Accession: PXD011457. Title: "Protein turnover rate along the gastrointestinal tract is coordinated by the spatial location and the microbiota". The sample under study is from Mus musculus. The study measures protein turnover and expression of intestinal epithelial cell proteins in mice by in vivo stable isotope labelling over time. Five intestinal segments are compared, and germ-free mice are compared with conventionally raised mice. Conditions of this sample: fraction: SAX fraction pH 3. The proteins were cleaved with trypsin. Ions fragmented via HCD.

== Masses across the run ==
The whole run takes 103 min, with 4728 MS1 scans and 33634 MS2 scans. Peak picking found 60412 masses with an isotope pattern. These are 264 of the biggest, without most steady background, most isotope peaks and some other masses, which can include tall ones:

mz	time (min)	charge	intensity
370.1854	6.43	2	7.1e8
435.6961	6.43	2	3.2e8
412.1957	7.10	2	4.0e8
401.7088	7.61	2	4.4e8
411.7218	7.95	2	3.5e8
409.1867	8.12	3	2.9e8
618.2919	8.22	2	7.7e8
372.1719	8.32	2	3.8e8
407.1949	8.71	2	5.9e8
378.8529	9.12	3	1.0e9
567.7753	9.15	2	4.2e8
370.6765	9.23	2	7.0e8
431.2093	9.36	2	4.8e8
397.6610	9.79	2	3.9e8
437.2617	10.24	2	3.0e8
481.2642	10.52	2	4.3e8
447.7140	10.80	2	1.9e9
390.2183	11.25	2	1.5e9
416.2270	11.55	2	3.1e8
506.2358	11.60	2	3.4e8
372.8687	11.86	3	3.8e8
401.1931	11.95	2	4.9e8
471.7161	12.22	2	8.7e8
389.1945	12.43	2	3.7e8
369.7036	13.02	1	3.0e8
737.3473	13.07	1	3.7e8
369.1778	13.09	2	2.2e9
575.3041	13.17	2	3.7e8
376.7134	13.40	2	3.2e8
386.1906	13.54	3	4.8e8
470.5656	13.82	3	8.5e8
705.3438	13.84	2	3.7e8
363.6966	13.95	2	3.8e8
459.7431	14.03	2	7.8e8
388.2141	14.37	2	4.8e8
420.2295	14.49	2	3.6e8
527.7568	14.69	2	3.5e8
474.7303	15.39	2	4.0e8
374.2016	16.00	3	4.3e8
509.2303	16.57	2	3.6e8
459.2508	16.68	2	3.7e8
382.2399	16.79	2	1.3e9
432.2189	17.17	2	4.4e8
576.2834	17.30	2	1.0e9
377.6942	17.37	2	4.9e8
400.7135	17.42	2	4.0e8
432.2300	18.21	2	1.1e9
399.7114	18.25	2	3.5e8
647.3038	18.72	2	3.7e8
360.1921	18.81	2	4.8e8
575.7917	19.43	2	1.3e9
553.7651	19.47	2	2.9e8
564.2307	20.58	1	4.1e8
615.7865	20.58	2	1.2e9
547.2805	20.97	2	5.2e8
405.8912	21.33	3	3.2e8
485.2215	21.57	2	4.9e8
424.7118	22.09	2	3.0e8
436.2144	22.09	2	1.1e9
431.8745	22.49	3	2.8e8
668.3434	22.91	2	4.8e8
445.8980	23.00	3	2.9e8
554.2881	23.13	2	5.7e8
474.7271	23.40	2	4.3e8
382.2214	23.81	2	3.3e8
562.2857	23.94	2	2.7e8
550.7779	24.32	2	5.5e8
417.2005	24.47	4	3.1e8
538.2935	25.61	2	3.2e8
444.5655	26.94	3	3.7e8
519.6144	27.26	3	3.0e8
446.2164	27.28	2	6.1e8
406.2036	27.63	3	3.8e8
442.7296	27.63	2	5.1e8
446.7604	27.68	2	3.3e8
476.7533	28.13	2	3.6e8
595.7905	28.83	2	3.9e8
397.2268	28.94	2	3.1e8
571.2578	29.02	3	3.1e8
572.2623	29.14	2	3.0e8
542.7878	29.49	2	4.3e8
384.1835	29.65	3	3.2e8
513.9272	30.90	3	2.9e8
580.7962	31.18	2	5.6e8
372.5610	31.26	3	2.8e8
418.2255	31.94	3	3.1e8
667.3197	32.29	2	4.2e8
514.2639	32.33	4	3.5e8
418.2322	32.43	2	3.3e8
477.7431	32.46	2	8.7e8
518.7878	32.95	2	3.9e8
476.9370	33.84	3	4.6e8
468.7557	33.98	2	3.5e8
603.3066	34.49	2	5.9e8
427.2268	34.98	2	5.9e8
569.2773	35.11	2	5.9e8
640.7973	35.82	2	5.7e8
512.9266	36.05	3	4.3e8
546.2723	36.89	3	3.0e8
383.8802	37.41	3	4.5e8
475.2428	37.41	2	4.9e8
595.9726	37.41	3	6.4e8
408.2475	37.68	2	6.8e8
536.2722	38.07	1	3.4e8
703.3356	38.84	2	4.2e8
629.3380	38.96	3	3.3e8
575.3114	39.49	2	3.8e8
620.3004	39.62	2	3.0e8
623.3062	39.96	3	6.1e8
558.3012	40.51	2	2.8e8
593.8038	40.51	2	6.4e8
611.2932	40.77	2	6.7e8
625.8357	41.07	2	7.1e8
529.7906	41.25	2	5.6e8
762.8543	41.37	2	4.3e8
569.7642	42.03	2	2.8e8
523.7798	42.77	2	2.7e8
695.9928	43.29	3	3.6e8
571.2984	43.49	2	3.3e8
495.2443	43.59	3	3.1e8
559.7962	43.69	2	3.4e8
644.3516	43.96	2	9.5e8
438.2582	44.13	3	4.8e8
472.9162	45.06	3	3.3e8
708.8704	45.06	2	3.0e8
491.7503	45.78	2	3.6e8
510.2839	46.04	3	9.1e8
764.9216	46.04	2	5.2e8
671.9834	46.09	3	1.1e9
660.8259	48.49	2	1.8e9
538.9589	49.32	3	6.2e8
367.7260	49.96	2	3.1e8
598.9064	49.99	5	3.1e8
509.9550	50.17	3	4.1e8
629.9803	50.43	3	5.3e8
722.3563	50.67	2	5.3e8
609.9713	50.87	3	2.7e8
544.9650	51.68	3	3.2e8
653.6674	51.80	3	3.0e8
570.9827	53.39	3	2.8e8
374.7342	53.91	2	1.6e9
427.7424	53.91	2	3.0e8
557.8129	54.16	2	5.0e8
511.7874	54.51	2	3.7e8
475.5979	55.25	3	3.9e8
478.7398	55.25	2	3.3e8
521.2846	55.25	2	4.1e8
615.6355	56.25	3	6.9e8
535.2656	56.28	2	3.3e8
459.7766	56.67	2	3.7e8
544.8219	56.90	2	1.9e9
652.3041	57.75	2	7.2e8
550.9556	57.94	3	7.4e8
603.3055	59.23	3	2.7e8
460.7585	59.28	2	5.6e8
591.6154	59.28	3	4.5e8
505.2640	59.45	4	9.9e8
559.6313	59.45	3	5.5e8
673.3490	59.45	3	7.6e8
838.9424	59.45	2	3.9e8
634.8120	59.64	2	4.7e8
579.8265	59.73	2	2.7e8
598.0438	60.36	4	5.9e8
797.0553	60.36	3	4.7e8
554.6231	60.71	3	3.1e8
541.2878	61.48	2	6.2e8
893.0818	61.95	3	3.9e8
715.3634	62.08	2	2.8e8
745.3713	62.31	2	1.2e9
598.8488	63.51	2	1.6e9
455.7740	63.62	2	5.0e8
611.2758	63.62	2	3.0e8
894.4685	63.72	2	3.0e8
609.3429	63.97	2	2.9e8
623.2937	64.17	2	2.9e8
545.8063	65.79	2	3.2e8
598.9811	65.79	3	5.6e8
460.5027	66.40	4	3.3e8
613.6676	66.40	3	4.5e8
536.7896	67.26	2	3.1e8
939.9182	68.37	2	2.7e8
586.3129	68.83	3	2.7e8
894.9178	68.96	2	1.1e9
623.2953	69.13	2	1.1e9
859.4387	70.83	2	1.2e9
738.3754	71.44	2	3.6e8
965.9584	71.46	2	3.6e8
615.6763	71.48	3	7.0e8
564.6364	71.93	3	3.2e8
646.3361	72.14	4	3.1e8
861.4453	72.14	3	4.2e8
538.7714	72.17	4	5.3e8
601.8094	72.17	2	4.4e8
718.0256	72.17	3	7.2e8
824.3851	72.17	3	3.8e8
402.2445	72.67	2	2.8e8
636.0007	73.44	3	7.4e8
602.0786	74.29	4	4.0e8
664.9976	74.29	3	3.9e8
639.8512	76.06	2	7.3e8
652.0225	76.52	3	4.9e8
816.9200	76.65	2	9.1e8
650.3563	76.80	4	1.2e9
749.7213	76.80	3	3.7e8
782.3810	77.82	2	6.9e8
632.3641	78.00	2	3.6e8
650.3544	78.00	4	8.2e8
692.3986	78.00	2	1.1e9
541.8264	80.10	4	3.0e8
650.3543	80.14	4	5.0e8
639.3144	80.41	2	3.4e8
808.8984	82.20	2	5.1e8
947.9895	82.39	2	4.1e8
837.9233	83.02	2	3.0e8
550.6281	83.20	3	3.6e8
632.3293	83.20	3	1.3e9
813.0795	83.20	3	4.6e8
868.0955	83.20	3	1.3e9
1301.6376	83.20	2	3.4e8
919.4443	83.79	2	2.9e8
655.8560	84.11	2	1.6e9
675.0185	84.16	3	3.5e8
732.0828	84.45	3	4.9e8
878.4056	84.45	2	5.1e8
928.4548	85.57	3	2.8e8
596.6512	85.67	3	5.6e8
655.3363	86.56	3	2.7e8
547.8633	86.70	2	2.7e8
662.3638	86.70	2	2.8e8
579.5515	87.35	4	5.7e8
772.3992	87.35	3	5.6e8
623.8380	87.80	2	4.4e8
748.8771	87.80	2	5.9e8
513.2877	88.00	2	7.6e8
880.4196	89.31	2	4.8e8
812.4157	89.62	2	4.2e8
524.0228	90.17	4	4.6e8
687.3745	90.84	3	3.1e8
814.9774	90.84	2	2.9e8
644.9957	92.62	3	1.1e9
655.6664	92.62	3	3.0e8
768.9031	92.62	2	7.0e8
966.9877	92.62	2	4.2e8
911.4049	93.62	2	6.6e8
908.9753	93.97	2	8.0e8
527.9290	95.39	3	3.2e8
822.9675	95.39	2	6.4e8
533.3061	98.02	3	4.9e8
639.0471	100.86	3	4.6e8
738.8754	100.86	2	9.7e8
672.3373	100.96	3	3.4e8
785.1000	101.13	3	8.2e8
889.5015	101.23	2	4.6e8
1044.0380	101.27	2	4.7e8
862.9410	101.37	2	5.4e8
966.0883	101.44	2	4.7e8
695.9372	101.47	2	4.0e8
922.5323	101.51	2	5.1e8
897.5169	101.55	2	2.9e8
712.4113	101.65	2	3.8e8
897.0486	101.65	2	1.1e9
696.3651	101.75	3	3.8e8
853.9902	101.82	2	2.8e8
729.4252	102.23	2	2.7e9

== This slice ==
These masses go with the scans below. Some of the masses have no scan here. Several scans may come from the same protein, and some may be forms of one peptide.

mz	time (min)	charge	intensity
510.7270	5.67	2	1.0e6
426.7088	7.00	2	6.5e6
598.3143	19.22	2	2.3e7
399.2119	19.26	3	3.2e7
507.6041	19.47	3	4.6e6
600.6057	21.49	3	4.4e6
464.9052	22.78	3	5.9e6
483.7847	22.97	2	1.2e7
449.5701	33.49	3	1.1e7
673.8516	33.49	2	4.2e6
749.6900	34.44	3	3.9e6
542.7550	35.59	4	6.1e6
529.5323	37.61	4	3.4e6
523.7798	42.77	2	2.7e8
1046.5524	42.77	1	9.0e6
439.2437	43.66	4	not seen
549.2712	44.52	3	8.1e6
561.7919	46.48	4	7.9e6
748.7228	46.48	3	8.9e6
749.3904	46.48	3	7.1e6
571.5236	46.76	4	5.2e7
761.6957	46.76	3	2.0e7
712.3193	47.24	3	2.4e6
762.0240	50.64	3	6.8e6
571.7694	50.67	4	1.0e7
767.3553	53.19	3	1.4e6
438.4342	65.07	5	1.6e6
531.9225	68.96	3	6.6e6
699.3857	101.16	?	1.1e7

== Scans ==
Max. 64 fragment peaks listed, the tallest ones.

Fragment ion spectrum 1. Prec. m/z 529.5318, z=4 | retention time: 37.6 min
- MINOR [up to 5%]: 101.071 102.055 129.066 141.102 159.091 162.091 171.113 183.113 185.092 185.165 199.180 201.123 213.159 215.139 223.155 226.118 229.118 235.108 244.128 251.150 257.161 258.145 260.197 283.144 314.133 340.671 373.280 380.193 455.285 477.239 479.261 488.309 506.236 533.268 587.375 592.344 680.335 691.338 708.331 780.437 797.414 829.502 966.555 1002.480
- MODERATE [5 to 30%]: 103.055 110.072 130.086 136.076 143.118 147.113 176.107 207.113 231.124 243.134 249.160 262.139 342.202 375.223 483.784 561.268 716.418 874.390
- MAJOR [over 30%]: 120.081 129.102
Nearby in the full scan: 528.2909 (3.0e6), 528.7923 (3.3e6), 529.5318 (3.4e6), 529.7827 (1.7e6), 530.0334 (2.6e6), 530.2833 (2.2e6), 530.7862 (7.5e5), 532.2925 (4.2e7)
Ions assigned: Imm-E (102.055), Imm-H (110.072), Imm-F (120.081), y1-H2O (129.102), y1-NH3 (130.086), y1 (147.113), int VL-CO (185.165), int EV-CO (201.123), a2 (207.113), int VL (213.159), int IE-CO (215.139), int HI-CO (223.155), int EV (229.118), b2 (235.108), int IE (243.134), y2-H2O (244.128), int HI (251.150), y2 (262.139), int PTD (314.133), int IEV (342.202), y3 (375.223), int HIE (380.193), int IEVL (455.285), int HIEV (479.261), y8 2+ (483.784), y4 (488.309), b4 (506.236), y5 (587.375), a6 (680.335), b6 (708.331), y6 (716.418), y7 (829.502), y8 (966.555)
Peptide: FSDRTTPTDKHIEVLIDK
Confidence: 99%
Protein: Sterol carrier protein 2 (Scp2, P32020)

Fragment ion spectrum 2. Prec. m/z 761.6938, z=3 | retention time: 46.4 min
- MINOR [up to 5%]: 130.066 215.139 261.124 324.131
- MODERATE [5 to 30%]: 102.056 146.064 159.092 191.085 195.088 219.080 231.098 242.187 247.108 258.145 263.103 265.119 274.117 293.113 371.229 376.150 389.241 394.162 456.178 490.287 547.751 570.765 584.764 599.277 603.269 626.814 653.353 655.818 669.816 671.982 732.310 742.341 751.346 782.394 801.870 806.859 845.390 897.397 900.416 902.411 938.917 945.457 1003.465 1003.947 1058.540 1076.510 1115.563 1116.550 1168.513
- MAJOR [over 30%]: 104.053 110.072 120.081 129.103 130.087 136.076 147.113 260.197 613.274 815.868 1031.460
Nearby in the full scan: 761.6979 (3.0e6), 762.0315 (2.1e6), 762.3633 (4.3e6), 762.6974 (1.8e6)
Ions assigned: Imm-E (102.056), Imm-M (104.053), Imm-H (110.072), y1-H2O (129.103), y1-NH3 (130.087), Imm-Y (136.076), y1 (147.113), a2 (191.085), int HG (195.088), b2 (219.080), int TE (231.098), y2-H2O (242.187), int YT-H2O (247.108), y2 (260.197), int YT (265.119), int YE (293.113), int GEH (324.131), y3-H2O (371.229), int EYT-H2O (376.150), y3 (389.241), int EYT (394.162), int YEY (456.178), y4 (490.287), b11 2+ (584.764), b6 (603.269), b12 2+ (613.274), y10 2+ (626.814), y5 (653.353), b13 2+ (669.816), b7 (732.310), b14-H2O 2+ (742.341), b14 2+ (751.346), y6 (782.394), b15-H2O 2+ (806.859), b15 2+ (815.868), b8 (845.390), b16 2+ (897.397), b9 (902.411), b17-H2O 2+ (938.917), y7 (945.457), a10 (1003.465), b10 (1031.460), y8 (1058.540), y19 2+ (1076.510), y9 (1115.563), b11 (1168.513)
Peptide: MSGNGRELGEHGLYEYTELK
Confidence: 99%
Protein: Aldehyde dehydrogenase 1A1 (Aldh1a1, P24549) (or a close relative)

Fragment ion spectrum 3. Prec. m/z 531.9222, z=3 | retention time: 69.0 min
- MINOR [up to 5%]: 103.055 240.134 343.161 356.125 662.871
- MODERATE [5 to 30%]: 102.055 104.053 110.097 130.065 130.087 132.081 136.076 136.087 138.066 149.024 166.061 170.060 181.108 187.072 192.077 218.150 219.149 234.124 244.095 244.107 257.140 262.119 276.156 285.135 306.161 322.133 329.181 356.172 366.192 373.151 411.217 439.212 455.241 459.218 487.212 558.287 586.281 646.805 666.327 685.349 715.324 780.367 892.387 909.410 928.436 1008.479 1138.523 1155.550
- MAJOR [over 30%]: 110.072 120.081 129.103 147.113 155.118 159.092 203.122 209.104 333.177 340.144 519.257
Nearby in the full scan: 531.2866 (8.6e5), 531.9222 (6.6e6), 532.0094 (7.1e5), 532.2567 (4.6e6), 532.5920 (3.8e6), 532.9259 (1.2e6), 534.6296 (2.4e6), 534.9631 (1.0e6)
Ions assigned: Imm-E (102.055), Imm-M (104.053), Imm-H (110.072), Imm-F (120.081), y1-H2O (129.103), y1-NH3 (130.087), y1 (147.113), Imm-W (159.092), int AH-CO (181.108), int GE (187.072), a2 (203.122), int AH (209.104), int NF-CO (234.124), int EN (244.095), int WG (244.107), int HF-CO (257.140), int NF (262.119), y2 (276.156), int HF (285.135), y3 (333.177), int MAH (340.144), int VEN (343.161), int AHF (356.172), int WGE (373.151), a4 (411.217), b4 (439.212), int AHFV (455.241), int MAHF (487.212), y4 (519.257), a5 (558.287), b5 (586.281), y10 2+ (646.805), y5 (666.327), b6 (685.349), b12-H2O 2+ (715.324), y6 (780.367), y7-NH3 (892.387), y7 (909.410), b8 (928.436), y8 (1008.479), y9-NH3 (1138.523), y9 (1155.550)
Peptide: VMAHFVENFWGEK
Confidence: 99%
Protein: F-BAR domain only protein 2 (Fcho2, Q3UQN2)

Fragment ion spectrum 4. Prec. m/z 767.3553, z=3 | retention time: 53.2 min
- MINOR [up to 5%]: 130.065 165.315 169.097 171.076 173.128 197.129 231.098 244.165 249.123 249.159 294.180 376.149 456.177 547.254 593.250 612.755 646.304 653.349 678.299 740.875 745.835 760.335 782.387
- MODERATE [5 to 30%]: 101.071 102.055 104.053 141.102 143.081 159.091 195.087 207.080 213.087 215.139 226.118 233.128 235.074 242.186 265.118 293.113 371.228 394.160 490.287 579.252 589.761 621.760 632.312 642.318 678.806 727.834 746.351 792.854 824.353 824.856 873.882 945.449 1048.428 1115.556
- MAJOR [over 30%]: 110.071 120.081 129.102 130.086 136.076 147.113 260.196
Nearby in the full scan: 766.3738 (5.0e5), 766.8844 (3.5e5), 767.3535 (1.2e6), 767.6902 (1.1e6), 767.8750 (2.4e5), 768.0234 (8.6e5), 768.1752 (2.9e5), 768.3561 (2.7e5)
Relative to scan 2, this peptide measures about 16.98 Da heavier. Recurring here: that scan's y1, y2, y4, y5, y6, y7 and y9. Moved by the same mass, divided by the ion's charge: scan 2's b10 to 1048.428, b11 2+ to 593.250, b12 2+ to 621.760, b13 2+ to 678.299, b15 2+ to 824.353.
Ions assigned: Imm-E (102.055), Imm-M (104.053), Imm-H (110.071), y1-H2O (129.102), y1-NH3 (130.086), Imm-Y (136.076), y1 (147.113), b2-CH4SO (171.076), int HG (195.087), a2 (207.080), int TE-H2O (213.087), int TE (231.098), b2 (235.074), y2-H2O (242.186), y2 (260.196), int YT (265.118), int YE (293.113), y3-H2O (371.228), int EYT-H2O (376.149), int EYT (394.160), int YEY (456.177), y4 (490.287), b11 2+ (593.250), b12-H2O 2+ (612.755), b12 2+ (621.760), y5 (653.349), b13 2+ (678.299), b13 2+ isotope (678.806), y6 (782.387), b15 2+ (824.353), b15 2+ isotope (824.856), y7 (945.449), b10 (1048.428), y9 (1115.556)
Peptide: M(+15.99)SGN(+0.98)GRELGEHGLYEYTELK
Confidence: 75%
Protein: Aldehyde dehydrogenase 1A1 (Aldh1a1, P24549) (or a close relative), if the peptide is right

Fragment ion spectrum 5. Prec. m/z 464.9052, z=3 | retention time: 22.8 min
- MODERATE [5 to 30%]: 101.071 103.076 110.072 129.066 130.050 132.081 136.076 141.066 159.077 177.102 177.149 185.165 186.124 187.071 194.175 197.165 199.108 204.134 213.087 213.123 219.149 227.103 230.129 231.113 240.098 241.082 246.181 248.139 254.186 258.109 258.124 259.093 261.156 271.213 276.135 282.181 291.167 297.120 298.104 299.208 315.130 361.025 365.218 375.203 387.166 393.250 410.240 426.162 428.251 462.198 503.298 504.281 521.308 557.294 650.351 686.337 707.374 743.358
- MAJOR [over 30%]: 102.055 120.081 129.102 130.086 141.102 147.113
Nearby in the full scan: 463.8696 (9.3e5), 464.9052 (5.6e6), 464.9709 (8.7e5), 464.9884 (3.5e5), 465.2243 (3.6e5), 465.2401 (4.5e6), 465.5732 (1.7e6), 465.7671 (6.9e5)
Ions assigned: Imm-Q (101.071), Imm-E (102.055), Imm-F (120.081), y1-H2O (129.102), y1-NH3 (130.086), b2-H2O 2+ (141.102), y1 (147.113), int EG-CO (159.077), b1 (186.124), int EG (187.071), int EQ-H2O (240.098), int EE-H2O (241.082), y2 (246.181), int QF-CO (248.139), int EQ (258.109), int EE (259.093), y4 2+ (261.156), a2 (271.213), int QF (276.135), b2-NH3 (282.181), int GEQ-H2O (297.120), b2 (299.208), int GEQ (315.130), int QFV (375.203), y3 (393.250), b3-H2O (410.240), b3 (428.251), int GEQF (462.198), y4-H2O (503.298), y4-NH3 (504.281), y4 (521.308), b4 (557.294), y5 (650.351), b5 (686.337), y6 (707.374), b6 (743.358)
Peptide: (+57.02)-KLEEEGEQFVK
Confidence: 80%
Alternatives: K(+57.02)LEEEGEQFVK (10%)
Protein: Sterol carrier protein 2 (Scp2, P32020)

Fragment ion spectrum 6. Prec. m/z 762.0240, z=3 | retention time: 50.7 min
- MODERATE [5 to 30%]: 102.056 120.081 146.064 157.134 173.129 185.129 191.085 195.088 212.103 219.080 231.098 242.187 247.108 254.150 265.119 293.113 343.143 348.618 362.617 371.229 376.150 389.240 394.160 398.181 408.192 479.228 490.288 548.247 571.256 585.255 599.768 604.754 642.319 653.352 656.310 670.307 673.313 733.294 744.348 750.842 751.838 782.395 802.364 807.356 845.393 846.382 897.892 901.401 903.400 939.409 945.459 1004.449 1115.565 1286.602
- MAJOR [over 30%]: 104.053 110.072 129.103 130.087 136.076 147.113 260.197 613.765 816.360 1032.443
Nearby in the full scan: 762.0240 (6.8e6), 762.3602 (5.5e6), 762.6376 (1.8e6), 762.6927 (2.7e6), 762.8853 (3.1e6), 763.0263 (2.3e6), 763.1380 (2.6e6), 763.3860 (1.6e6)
Relative to scan 2, the neutral mass is about 0.99 Da heavier. Recurring here: scan 2's y1, y2, y3, y4, y5, y6, y7 and y9. Moved by the same mass, divided by the ion's charge: that scan's b7 to 733.294, b8 to 846.382, b9 to 903.400, b10 to 1032.443, b11 2+ to 585.255.
Ions assigned: Imm-E (102.056), Imm-M (104.053), Imm-H (110.072), y1-H2O (129.103), y1-NH3 (130.087), Imm-Y (136.076), y1 (147.113), a2 (191.085), int HG (195.088), b2 (219.080), int TE (231.098), y2-H2O (242.187), int YT-H2O (247.108), y2 (260.197), int YT (265.119), int YE (293.113), y3-H2O (371.229), int EYT-H2O (376.150), y3 (389.240), int EYT (394.160), y4 (490.288), b11 2+ (585.255), b12-H2O 2+ (604.754), b12 2+ (613.765), y5 (653.352), b13 2+ (670.307), b7 (733.294), b14 2+ (751.838), y6 (782.395), b15-H2O 2+ (807.356), b15 2+ (816.360), b8 (846.382), b16 2+ (897.892), b9 (903.400), b17-H2O 2+ (939.409), y7 (945.459), a10 (1004.449), b10 (1032.443), y9 (1115.565)
Peptide: MSGN(+0.98)GRELGEHGLYEYTELK
Confidence: 85%
Protein: Aldehyde dehydrogenase 1A1 (Aldh1a1, P24549) (or a close relative)

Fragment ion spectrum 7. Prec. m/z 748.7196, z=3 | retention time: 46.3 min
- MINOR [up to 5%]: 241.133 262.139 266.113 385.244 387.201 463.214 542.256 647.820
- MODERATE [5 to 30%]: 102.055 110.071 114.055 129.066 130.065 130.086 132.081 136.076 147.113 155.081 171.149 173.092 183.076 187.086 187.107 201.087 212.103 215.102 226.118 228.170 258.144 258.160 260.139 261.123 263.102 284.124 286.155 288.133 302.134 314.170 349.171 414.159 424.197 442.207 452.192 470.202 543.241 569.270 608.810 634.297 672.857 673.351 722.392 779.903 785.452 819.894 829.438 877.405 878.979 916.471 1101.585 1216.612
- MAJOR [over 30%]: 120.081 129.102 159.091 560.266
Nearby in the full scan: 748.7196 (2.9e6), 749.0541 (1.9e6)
Ions assigned: a1 (102.055), y1-H2O (129.102), y1-NH3 (130.086), y1 (147.113), Imm-W (159.091), a2 (173.092), b2-H2O (183.076), int SV (187.107), b2 (201.087), int PN (212.103), int VD (215.102), int VK (228.170), int WV-CO (258.160), int TW-CO (260.139), y2 (262.139), b3-H2O (284.124), int WV (286.155), int TW (288.133), b3 (302.134), int VVD (314.170), y3 (349.171), int TWV (387.201), int PNSD (414.159), y4 (463.214), b4-H2O (470.202), y5-H2O (542.256), y5-NH3 (543.241), y5 (560.266), b5-H2O (569.270), y12 2+ (608.810), y13 2+ (672.857), y6 (673.351), y14 2+ (722.392), y15 2+ (779.903), y16 2+ (829.438), y17 2+ (878.979), y9 (916.471), y11 (1101.585), y12 (1216.612)
Peptide: EATWVVDVKN(+0.98)GKGSVLPNSDK
Confidence: 99%
Protein: Sterol carrier protein 2 (Scp2, P32020)

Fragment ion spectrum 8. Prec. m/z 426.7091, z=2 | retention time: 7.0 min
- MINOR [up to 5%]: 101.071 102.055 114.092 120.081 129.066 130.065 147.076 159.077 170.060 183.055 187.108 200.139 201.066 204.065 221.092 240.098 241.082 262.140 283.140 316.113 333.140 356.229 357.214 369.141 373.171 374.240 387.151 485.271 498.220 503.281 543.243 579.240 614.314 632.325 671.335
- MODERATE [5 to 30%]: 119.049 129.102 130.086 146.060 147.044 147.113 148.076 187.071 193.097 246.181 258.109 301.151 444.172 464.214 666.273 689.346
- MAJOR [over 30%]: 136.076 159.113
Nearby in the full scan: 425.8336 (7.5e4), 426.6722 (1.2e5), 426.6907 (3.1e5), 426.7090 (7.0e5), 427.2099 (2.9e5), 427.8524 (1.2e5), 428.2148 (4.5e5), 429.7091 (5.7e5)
Ions assigned: Imm-Q (101.071), Imm-E (102.055), y1-H2O (129.102), y1-NH3 (130.086), Imm-Y (136.076), y1 (147.113), int GE-CO (159.077), int GE (187.071), a2 (193.097), b2 (221.092), int EQ-H2O (240.098), y2 (246.181), int EQ (258.109), int GEE (316.113), y3-H2O (356.229), y3-NH3 (357.214), int EEQ-H2O (369.141), y3 (374.240), int EEQ (387.151), int GEEQ (444.172), y4-H2O (485.271), y4 (503.281), y5-H2O (614.314), y5 (632.325), y6-H2O (671.335), y6 (689.346)
Peptide: YGEEQVK
Confidence: 99%
Protein: F-BAR domain only protein 2 (Fcho2, Q3UQN2) (or a close relative)

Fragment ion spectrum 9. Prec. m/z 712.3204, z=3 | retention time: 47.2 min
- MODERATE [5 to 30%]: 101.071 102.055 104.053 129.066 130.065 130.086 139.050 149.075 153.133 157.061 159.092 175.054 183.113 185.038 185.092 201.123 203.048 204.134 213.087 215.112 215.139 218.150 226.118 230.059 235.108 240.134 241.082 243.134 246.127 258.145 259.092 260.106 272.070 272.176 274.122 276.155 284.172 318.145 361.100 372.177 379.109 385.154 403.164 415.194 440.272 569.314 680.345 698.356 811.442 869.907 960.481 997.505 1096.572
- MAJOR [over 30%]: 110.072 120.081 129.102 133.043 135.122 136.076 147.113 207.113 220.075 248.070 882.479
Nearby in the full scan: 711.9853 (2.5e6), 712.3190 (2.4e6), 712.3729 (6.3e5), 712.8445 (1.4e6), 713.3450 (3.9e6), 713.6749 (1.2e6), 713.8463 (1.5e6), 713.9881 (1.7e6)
Ions assigned: Imm-Q (101.071), Imm-E (102.055), Imm-M (104.053), Imm-H (110.072), y1-H2O (129.102), y1-NH3 (130.086), a1 (133.043), y1 (147.113), a2 (220.075), b2-H2O (230.059), b2 (248.070), y4-H2O 2+ (276.155), y2 (284.172), b3-H2O (361.100), int LEE (372.177), b3 (379.109), int C(+57.02)LE-H2O (385.154), int C(+57.02)LE (403.164), int EER (415.194), y3 (440.272), y4 (569.314), y5-H2O (680.345), y5 (698.356), y6 (811.442), y14-NH3 2+ (869.907), y7 (882.479), y8 (997.505), y9 (1096.572)
Peptide: C(+57.02)SMQC(+57.02)LEEVDALEERHK with an M+1 precursor
Confidence: 99%
Protein: Thiopurine S-methyltransferase (Tpmt, O55060)

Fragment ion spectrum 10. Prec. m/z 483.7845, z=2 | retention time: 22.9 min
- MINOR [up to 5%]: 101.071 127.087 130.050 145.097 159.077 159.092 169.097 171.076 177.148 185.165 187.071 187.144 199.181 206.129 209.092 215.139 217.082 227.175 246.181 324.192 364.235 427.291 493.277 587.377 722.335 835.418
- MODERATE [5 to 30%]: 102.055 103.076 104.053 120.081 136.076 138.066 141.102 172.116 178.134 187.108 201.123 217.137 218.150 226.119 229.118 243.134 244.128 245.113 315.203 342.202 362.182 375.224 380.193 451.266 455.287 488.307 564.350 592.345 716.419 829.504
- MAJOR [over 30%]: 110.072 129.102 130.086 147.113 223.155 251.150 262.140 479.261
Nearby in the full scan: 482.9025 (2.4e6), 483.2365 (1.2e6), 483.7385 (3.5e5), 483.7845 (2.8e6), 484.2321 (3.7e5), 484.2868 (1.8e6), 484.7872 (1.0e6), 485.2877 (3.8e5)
Against scan 1, the neutral mass is about 1148.54 Da lighter. Recurring here: that scan's y1, y2, y3, y4, y5, y6 and y7.
Ions assigned: Imm-E (102.055), Imm-H (110.072), y1-H2O (129.102), y1-NH3 (130.086), y1 (147.113), int LI-CO (199.181), int EV-CO (201.123), int IE-CO (215.139), a2 (223.155), int LI (227.175), int EV (229.118), int IE (243.134), y2-H2O (244.128), y2-NH3 (245.113), b2 (251.150), y2 (262.140), int IEV-H2O (324.192), int IEV (342.202), b3-H2O (362.182), y3 (375.224), b3 (380.193), a4 (451.266), int IEVL (455.287), b4 (479.261), y4 (488.307), a5 (564.350), y5 (587.377), b5 (592.345), y6 (716.419), y7 (829.504)
Peptide: HIEVLIDK
Confidence: 99%
Protein: Sterol carrier protein 2 (Scp2, P32020)

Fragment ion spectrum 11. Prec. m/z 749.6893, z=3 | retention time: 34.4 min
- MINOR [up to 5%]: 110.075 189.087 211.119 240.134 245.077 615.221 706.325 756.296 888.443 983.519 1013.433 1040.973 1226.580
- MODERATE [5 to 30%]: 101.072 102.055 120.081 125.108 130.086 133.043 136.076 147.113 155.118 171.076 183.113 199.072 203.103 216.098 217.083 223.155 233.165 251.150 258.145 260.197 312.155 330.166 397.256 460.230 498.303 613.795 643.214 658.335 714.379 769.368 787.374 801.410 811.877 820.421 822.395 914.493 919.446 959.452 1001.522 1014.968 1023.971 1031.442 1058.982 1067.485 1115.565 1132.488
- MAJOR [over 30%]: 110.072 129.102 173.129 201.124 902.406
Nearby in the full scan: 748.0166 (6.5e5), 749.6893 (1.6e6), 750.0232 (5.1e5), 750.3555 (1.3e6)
Ions assigned: Imm-E (102.055), Imm-H (110.072), y1-H2O (129.102), y1-NH3 (130.086), Imm-C(cam) (133.043), y1 (147.113), a2 (173.129), b2-H2O (183.113), int SE-CO (189.087), int SE-H2O (199.072), b2 (201.124), int NT (216.098), int SE (217.083), int HL-CO (223.155), int ED (245.077), int HL (251.150), y2 (260.197), b3-H2O (312.155), b3 (330.166), y3 (397.256), y4 (498.303), y5 (658.335), b6 (714.379), y6-H2O (769.368), y6 (787.374), b7 (801.410), y7 (902.406), b8 (914.493), y16 2+ (959.452), b9-H2O (983.519), b9 (1001.522), y8-H2O (1013.433), y17-H2O 2+ (1014.968), y17 2+ (1023.971), y8 (1031.442), y18-NH3 2+ (1058.982), y18 2+ (1067.485), b10 (1115.565), y9 (1132.488)
Peptide: LSEVERSLSNTEDEC(+57.02)THLK
Confidence: 99%
Protein: Sarcolemmal membrane-associated protein (Slmap, Q3URD3)

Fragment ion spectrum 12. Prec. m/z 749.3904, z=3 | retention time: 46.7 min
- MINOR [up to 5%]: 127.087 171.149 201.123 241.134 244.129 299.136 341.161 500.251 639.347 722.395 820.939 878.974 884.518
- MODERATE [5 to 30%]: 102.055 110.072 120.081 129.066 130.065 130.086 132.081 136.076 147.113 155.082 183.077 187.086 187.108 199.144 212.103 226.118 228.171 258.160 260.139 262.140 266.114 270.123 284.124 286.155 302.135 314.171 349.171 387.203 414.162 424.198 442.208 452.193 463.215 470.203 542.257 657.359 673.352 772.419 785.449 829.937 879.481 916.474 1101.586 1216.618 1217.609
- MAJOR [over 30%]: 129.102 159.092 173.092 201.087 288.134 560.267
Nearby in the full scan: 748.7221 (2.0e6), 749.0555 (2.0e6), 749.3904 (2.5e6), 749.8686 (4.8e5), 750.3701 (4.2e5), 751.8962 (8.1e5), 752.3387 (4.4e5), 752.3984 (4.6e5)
Ions assigned: a1 (102.055), y1-H2O (129.102), y1-NH3 (130.086), y1 (147.113), Imm-W (159.092), int VV-CO (171.149), a2 (173.092), b2-H2O (183.077), int SV (187.108), int VV (199.144), b2 (201.087), int PN (212.103), int VK (228.171), y2-H2O (244.129), int WV-CO (258.160), int TW-CO (260.139), y2 (262.140), int TW-H2O (270.123), b3-H2O (284.124), int WV (286.155), int TW (288.134), int PNS (299.136), b3 (302.135), int VVD (314.171), y3 (349.171), int TWV (387.203), int PNSD (414.162), y4 (463.215), b4-H2O (470.203), int WVVD (500.251), y5-H2O (542.257), y5 (560.267), y6 (673.352), y14 2+ (722.395), y7 (772.419), y17 2+ (878.974), y17 2+ isotope (879.481), y9 (916.474), y11 (1101.586), y12 (1216.618)
Peptide: EATWVVDVKN(+0.98)GKGSVLPNSDK with an M+2 precursor
Confidence: 90%
Protein: Sterol carrier protein 2 (Scp2, P32020)

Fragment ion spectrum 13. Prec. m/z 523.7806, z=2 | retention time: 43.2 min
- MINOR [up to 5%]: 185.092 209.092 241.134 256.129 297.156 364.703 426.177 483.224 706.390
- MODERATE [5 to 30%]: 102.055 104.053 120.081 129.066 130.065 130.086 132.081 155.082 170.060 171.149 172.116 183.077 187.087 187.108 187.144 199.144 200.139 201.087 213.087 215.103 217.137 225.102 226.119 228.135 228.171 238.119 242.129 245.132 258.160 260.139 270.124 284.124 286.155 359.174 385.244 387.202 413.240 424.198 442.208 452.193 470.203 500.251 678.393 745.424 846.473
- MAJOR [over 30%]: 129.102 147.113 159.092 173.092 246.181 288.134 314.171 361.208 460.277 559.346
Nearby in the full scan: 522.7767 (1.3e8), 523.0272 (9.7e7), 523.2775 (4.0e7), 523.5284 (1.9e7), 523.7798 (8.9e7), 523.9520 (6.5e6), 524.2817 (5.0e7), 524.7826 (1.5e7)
Ions assigned: a1 (102.055), y1-H2O (129.102), y1-NH3 (130.086), y1 (147.113), Imm-W (159.092), int VV-CO (171.149), a2 (173.092), b2-H2O (183.077), int VD-CO (187.108), int VV (199.144), b2 (201.087), int VD (215.103), y2-H2O (228.171), y2 (246.181), int WV-CO (258.160), int TW-CO (260.139), int TW-H2O (270.124), b3-H2O (284.124), int WV (286.155), int TW (288.134), int VVD (314.171), int ATW (359.174), y3 (361.208), y6-NH3 2+ (364.703), int TWV (387.202), int VVDV (413.240), y4 (460.277), b4-H2O (470.203), int WVVD (500.251), y5 (559.346), y6 (745.424), y7 (846.473)
Peptide: EATWVVDVK
Confidence: 99%
Protein: Sterol carrier protein 2 (Scp2, P32020)

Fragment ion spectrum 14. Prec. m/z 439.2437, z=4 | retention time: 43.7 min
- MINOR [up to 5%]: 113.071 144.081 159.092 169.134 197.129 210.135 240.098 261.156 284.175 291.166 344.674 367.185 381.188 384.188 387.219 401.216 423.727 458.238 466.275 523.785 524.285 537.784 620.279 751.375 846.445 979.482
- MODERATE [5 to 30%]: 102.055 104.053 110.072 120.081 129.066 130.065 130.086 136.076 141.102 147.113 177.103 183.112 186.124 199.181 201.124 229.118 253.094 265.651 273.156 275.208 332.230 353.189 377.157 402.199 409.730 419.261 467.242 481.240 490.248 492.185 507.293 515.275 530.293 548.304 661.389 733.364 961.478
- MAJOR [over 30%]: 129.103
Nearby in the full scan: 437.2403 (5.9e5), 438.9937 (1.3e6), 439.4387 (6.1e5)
Ions assigned: a1 (102.055), Imm-H (110.072), y1-H2O (129.103), y1-NH3 (130.086), y1 (147.113), int GK (186.124), int LD-CO (201.124), y4 2+ (210.135), int LD (229.118), b2-H2O (240.098), int HD (253.094), y5-H2O 2+ (265.651), int SGK (273.156), y2 (275.208), y3 (332.230), b6-H2O 2+ (367.185), b3-H2O (377.157), int HDK (381.188), int ESGK (402.199), y4 (419.261), b7-H2O 2+ (423.727), b8-H2O 2+ (481.240), b8 2+ (490.248), b4-H2O (492.185), y5-H2O (530.293), b9-H2O 2+ (537.784), y5 (548.304), b5-H2O (620.279), y6 (661.389), b6-H2O (733.364), b6 (751.375), b7-H2O (846.445), b8-H2O (961.478), b8 (979.482)
Peptide: EQHDKILDLIESGKK with an M+1 precursor
Confidence: 99%
Protein: Aldehyde dehydrogenase 1A1 (Aldh1a1, P24549)

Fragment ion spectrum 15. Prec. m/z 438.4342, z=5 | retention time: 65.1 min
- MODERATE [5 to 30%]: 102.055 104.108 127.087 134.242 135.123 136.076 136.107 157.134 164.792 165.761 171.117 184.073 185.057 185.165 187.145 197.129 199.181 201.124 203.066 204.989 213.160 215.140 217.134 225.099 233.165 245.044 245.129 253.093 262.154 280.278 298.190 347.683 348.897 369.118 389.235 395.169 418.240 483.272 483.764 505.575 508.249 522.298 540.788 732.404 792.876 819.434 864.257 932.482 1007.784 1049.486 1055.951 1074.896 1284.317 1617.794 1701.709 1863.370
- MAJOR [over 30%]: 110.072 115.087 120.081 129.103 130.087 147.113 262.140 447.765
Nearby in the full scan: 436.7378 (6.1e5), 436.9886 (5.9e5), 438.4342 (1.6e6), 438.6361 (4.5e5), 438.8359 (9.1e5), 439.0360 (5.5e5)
Ions assigned: Imm-H (110.072), a2 (115.087), Imm-F (120.081), y1-H2O (129.103), y1-NH3 (130.087), y1 (147.113), int DS-H2O (185.057), int TL-CO (187.145), int TL-H2O (197.129), int DS (203.066), int TL (215.140), int PF-CO (217.134), int DH-CO (225.099), int PF (245.129), int DH (253.093), y2 (262.140), y6 2+ (389.235), b4 (395.169), y8 2+ (483.272), b5 (508.249), y9 2+ (540.788)
Peptide: AADHLKPFLDDSTLRFVDK
Confidence: 90%
Protein: U4/U6 small nuclear ribonucleoprotein Prp3 (Prpf3, Q922U1)

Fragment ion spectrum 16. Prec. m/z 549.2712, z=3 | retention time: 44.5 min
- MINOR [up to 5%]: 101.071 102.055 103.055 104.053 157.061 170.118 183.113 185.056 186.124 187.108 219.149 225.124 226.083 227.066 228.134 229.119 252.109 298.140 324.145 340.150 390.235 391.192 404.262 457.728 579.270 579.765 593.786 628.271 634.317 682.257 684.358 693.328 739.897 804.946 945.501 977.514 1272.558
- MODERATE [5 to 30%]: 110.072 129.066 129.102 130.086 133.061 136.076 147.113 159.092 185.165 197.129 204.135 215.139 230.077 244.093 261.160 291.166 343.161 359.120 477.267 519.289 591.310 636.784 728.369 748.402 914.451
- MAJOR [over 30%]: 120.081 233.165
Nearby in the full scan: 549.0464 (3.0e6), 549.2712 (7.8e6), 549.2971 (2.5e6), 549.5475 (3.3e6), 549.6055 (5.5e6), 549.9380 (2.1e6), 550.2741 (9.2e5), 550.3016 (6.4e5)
Ions assigned: Imm-E (102.055), Imm-H (110.072), Imm-F (120.081), y1-H2O (129.102), y1-NH3 (130.086), y1 (147.113), Imm-W (159.092), y2-H2O (186.124), y2-NH3 (187.108), y2 (204.135), int NE-H2O (226.083), int IN(+0.98) (229.119), int N(+0.98)N (230.077), a2 (233.165), int NE (244.093), int HN (252.109), b2 (261.160), y3 (291.166), int WH (324.145), int IN(+0.98)N (343.161), int N(+0.98)NE (359.120), y4 (390.235), y8 2+ (457.728), y5 (477.267), y10 2+ (579.270), y6 (591.310), y11-NH3 2+ (628.271), y11 2+ (636.784), y12 2+ (693.328), y7 (728.369), y8 (914.451), y11 (1272.558)
Peptide: IFIN(+0.98)NEWHNSVSGK
Confidence: 65%
Alternatives: IFINN(+0.98)EWHNSVSGK (30%)
Protein: Aldehyde dehydrogenase 1A1 (Aldh1a1, P24549)

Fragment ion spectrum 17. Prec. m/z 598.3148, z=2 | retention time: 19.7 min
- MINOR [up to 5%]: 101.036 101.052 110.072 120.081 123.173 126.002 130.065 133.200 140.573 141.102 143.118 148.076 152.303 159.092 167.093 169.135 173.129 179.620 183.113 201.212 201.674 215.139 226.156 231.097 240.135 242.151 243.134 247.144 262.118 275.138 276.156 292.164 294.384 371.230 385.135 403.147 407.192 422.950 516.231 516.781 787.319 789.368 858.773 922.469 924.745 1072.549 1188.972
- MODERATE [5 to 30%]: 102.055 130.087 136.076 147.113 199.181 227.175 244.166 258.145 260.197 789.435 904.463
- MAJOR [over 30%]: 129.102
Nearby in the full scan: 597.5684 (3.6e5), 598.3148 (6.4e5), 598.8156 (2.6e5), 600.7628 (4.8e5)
Ions assigned: Imm-E (102.055), y1-H2O (129.102), y1-NH3 (130.087), Imm-Y (136.076), y1 (147.113), y2 (260.197), b2-NH3 (275.138), b2 (292.164), y3-H2O (371.230), int DGTE (403.147), b3 (407.192), y9 2+ (516.781), y7 (789.435), y8 (904.463)
Peptide: YKDGTELELK
Confidence: 85%
Protein: Delta(14)-sterol reductase LBR (Lbr, Q3U9G9)

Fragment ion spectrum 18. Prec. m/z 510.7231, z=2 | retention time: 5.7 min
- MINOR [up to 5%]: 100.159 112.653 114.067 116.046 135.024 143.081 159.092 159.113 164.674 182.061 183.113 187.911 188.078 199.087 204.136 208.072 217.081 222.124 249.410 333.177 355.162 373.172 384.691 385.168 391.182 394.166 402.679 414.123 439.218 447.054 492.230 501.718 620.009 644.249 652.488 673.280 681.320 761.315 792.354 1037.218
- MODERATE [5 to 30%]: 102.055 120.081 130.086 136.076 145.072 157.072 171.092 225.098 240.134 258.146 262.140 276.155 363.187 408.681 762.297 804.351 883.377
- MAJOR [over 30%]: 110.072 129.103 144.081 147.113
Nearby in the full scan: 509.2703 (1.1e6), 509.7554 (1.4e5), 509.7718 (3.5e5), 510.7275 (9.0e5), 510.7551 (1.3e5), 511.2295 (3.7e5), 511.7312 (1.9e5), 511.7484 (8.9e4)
Ions assigned: Imm-E (102.055), Imm-H (110.072), Imm-F (120.081), y1-H2O (129.103), y1-NH3 (130.086), y1 (147.113), b2 (225.098), y2-H2O (258.146), y2 (276.155), y3 (363.187), prec-H2O 2+ (501.718), y6 (681.320), y8 (883.377)
Peptide: HSDGNFSEK
Confidence: 99%
Protein: Guanylyl cyclase C (Gucy2c, Q3UWA6)

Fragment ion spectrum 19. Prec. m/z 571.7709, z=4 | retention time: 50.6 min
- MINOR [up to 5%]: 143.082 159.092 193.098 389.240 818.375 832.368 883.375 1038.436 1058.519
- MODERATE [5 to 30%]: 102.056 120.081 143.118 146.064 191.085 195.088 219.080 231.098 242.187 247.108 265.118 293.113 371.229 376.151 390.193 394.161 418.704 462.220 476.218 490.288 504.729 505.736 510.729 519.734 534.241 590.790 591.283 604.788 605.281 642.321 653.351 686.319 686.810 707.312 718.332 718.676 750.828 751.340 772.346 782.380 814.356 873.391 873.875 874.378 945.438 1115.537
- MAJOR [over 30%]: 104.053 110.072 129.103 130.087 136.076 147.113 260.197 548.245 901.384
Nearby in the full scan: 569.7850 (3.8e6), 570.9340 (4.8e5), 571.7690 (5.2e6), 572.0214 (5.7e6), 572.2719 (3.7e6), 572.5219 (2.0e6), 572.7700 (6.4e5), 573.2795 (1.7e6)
The same neutral mass as scan 6, at another charge and at about the same time. The peaks in common include scan 6's b2, y1, y2, y3, y4 and y5.
Ions assigned: Imm-E (102.056), Imm-M (104.053), Imm-H (110.072), y1-H2O (129.103), y1-NH3 (130.087), Imm-Y (136.076), y1 (147.113), a2 (191.085), int HG (195.088), b2 (219.080), int TE (231.098), y2-H2O (242.187), int YT-H2O (247.108), y2 (260.197), int YT (265.118), int YE (293.113), y3-H2O (371.229), int EYT-H2O (376.151), y3 (389.240), int EYT (394.161), y4 (490.288), y5 (653.351)
Peptide: MSGN(+0.98)GRELGEHGLYEYTELK
Confidence: 55%
Alternatives: MSGNGRELGEHGLYEYTELK with an M+1 precursor (15%)
Protein: Aldehyde dehydrogenase 1A1 (Aldh1a1, P24549) (or a close relative), if the peptide is right

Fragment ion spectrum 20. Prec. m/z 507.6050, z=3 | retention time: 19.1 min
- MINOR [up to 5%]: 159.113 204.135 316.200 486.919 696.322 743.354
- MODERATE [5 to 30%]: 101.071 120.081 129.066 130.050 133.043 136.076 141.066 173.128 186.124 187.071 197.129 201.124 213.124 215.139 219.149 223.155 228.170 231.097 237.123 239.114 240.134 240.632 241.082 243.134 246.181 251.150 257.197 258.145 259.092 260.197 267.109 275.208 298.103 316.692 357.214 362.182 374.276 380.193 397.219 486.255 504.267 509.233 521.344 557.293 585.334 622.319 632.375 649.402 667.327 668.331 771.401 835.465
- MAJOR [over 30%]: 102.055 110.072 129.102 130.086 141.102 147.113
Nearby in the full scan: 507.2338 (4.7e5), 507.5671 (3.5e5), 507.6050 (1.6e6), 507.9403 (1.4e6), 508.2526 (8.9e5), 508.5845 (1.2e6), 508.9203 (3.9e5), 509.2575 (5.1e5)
Ions assigned: Imm-Q (101.071), Imm-E (102.055), Imm-F (120.081), y1-H2O (129.102), y1-NH3 (130.086), b2-H2O 2+ (141.102), y1 (147.113), b1 (186.124), y2-H2O (257.197), y2 (275.208), y5-NH3 2+ (316.692), y3 (374.276), y4 (521.344), b4 (557.293), y5-NH3 (632.375), y5 (649.402), b6 (743.354), y7 (835.465)
Peptide: (+57.02)-KLEEEGEQFVKK
Confidence: 50%
Alternatives: K(+57.02)LEEEGEQFVKK (35%)
Protein: Sterol carrier protein 2 (Scp2, P32020)

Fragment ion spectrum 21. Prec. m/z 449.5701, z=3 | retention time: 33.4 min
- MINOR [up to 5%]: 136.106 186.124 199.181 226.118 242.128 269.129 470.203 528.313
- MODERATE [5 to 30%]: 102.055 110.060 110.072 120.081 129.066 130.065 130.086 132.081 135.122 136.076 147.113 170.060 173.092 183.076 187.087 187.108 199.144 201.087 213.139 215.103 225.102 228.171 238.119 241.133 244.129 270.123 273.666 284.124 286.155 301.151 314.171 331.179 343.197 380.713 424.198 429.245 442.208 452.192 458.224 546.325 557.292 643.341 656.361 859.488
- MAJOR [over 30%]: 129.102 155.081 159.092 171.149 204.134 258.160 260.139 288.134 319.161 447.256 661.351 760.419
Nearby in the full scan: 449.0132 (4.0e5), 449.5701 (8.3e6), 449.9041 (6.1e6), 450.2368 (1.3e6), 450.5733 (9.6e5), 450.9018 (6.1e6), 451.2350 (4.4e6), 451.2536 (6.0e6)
Compared with scan 7, this peptide measures about 897.45 Da lighter. The peaks in common include scan 7's b2 and y1. Shifted by that mass, divided by the ion's charge: scan 7's y11 to 204.134 (y2 here), y12 to 319.161 (y3 here), y14 2+ to 273.666 (y5 2+ here), y15 2+ to 331.179 (y6 2+ here), y16 2+ to 380.713 (y7 2+ here).
Ions assigned: a1 (102.055), y1-H2O (129.102), y1-NH3 (130.086), y1 (147.113), Imm-W (159.092), int VV-CO (171.149), a2 (173.092), b2-H2O (183.076), y2-H2O (186.124), y2-NH3 (187.108), int VV (199.144), b2 (201.087), y2 (204.134), int VD (215.103), int VK (228.171), int KN(+0.98) (244.129), int WV-CO (258.160), int TW-CO (260.139), int TW-H2O (270.123), y5 2+ (273.666), b3-H2O (284.124), int WV (286.155), int TW (288.134), y3-H2O (301.151), int VVD (314.171), y3 (319.161), y6 2+ (331.179), int DVK (343.197), y7 2+ (380.713), y4-H2O (429.245), y4 (447.256), int DVKN(+0.98) (458.224), b4-H2O (470.203), y5 (546.325), y6-H2O (643.341), y6 (661.351), y7 (760.419), y8 (859.488)
Peptide: EATWVVDVKN(+0.98)GK
Confidence: 99%
Protein: Sterol carrier protein 2 (Scp2, P32020)

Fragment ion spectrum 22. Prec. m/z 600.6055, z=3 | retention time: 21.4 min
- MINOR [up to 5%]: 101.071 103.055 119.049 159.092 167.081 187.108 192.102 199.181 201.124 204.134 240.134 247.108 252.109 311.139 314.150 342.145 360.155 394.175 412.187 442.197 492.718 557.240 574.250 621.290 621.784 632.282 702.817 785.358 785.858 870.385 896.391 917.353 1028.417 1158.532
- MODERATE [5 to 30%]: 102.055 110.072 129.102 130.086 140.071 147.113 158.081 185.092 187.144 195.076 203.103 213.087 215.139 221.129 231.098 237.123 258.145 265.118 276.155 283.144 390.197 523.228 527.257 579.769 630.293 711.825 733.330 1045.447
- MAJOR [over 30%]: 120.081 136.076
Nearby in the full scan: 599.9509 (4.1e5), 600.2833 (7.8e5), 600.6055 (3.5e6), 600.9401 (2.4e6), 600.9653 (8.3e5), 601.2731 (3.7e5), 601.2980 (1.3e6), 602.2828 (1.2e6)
Ions assigned: a1 (102.055), Imm-H (110.072), Imm-F (120.081), y1-H2O (129.102), y1-NH3 (130.086), Imm-Y (136.076), y1 (147.113), int TL-CO (187.144), int LS (201.124), a2 (203.103), b2-H2O (213.087), int TL (215.139), b2 (231.098), int YT-CO (237.123), int YT-H2O (247.108), int HN (252.109), y2-H2O (258.145), int YT (265.118), y2 (276.155), int FY-CO (283.144), int FY (311.139), b3-H2O (360.155), y3 (390.197), int TFY-H2O (394.175), int TFY (412.187), y8 2+ (523.228), y4 (527.257), b9 2+ (579.769), y10-H2O 2+ (621.290), y10-NH3 2+ (621.784), y10 2+ (630.293), y11-H2O 2+ (702.817), y11 2+ (711.825), y12 2+ (785.358), y12 2+ isotope (785.858), y8-NH3 (1028.417), y8 (1045.447), b9 (1158.532)
Peptide: ETFYTLSC(+57.02)RDHNEK
Confidence: 99%
Protein: Guanylyl cyclase C (Gucy2c, Q3UWA6)

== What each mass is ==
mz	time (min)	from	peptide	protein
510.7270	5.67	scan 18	HSDGNFSEK	Gucy2c
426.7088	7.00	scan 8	YGEEQVK	Fcho2 (or a close relative)
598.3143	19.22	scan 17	YKDGTELELK	Lbr
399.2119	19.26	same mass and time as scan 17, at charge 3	YKDGTELELK	Lbr
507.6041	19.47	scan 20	(+57.02)-KLEEEGEQFVKK (site uncertain)	Scp2
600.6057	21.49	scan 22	ETFYTLSC(+57.02)RDHNEK	Gucy2c
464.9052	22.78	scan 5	(+57.02)-KLEEEGEQFVK (site uncertain)	Scp2
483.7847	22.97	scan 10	HIEVLIDK	Scp2
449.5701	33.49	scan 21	EATWVVDVKN(+0.98)GK	Scp2
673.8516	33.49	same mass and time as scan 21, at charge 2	EATWVVDVKN(+0.98)GK	Scp2
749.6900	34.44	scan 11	LSEVERSLSNTEDEC(+57.02)THLK	Slmap
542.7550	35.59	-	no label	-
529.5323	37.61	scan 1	FSDRTTPTDKHIEVLIDK	Scp2
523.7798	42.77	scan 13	EATWVVDVK	Scp2
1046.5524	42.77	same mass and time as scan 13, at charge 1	EATWVVDVK	Scp2
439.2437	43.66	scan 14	EQHDKILDLIESGKK with an M+1 precursor	Aldh1a1
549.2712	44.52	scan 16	IFIN(+0.98)NEWHNSVSGK (site uncertain)	Aldh1a1
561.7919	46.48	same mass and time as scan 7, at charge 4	EATWVVDVKN(+0.98)GKGSVLPNSDK	Scp2
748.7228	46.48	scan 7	EATWVVDVKN(+0.98)GKGSVLPNSDK	Scp2
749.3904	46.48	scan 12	EATWVVDVKN(+0.98)GKGSVLPNSDK with an M+2 precursor	Scp2
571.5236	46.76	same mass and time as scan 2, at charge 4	MSGNGRELGEHGLYEYTELK	Aldh1a1 (or a close relative)
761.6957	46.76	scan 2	MSGNGRELGEHGLYEYTELK	Aldh1a1 (or a close relative)
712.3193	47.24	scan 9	C(+57.02)SMQC(+57.02)LEEVDALEERHK with an M+1 precursor	Tpmt
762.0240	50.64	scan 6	MSGN(+0.98)GRELGEHGLYEYTELK	Aldh1a1 (or a close relative)
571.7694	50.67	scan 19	MSGN(+0.98)GRELGEHGLYEYTELK (uncertain)	Aldh1a1 (or a close relative), if the peptide is right
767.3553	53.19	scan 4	M(+15.99)SGN(+0.98)GRELGEHGLYEYTELK (uncertain)	Aldh1a1 (or a close relative), if the peptide is right
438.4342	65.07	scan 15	AADHLKPFLDDSTLRFVDK	Prpf3
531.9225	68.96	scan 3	VMAHFVENFWGEK	Fcho2
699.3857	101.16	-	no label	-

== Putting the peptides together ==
- Scans 1, 5, 7, 10, 12, 13, 20 and 21: 7 peptides of Sterol carrier protein 2 (Scp2, P32020). These scans cover residues 133-150, 443-454 and 471-491 of its 547 residues.
- Scans 2, 6, 14 and 16: 3 peptides of Aldehyde dehydrogenase 1A1 (Aldh1a1, P24549). These scans cover residues 23-36, 349-363 and 471-490 of its 501 residues. 1 of the peptides could also come from a close relative. Scans 4 and 19 may belong here too.
- Scans 3 and 8: 2 peptides of F-BAR domain only protein 2 (Fcho2, Q3UQN2). These scans cover residues 2-14 and 104-110 of its 809 residues. 1 of the peptides could also come from a close relative.
- Scans 18 and 22: 2 peptides of Guanylyl cyclase C (Gucy2c, Q3UWA6). These scans cover residues 520-528 and 678-691 of its 1072 residues.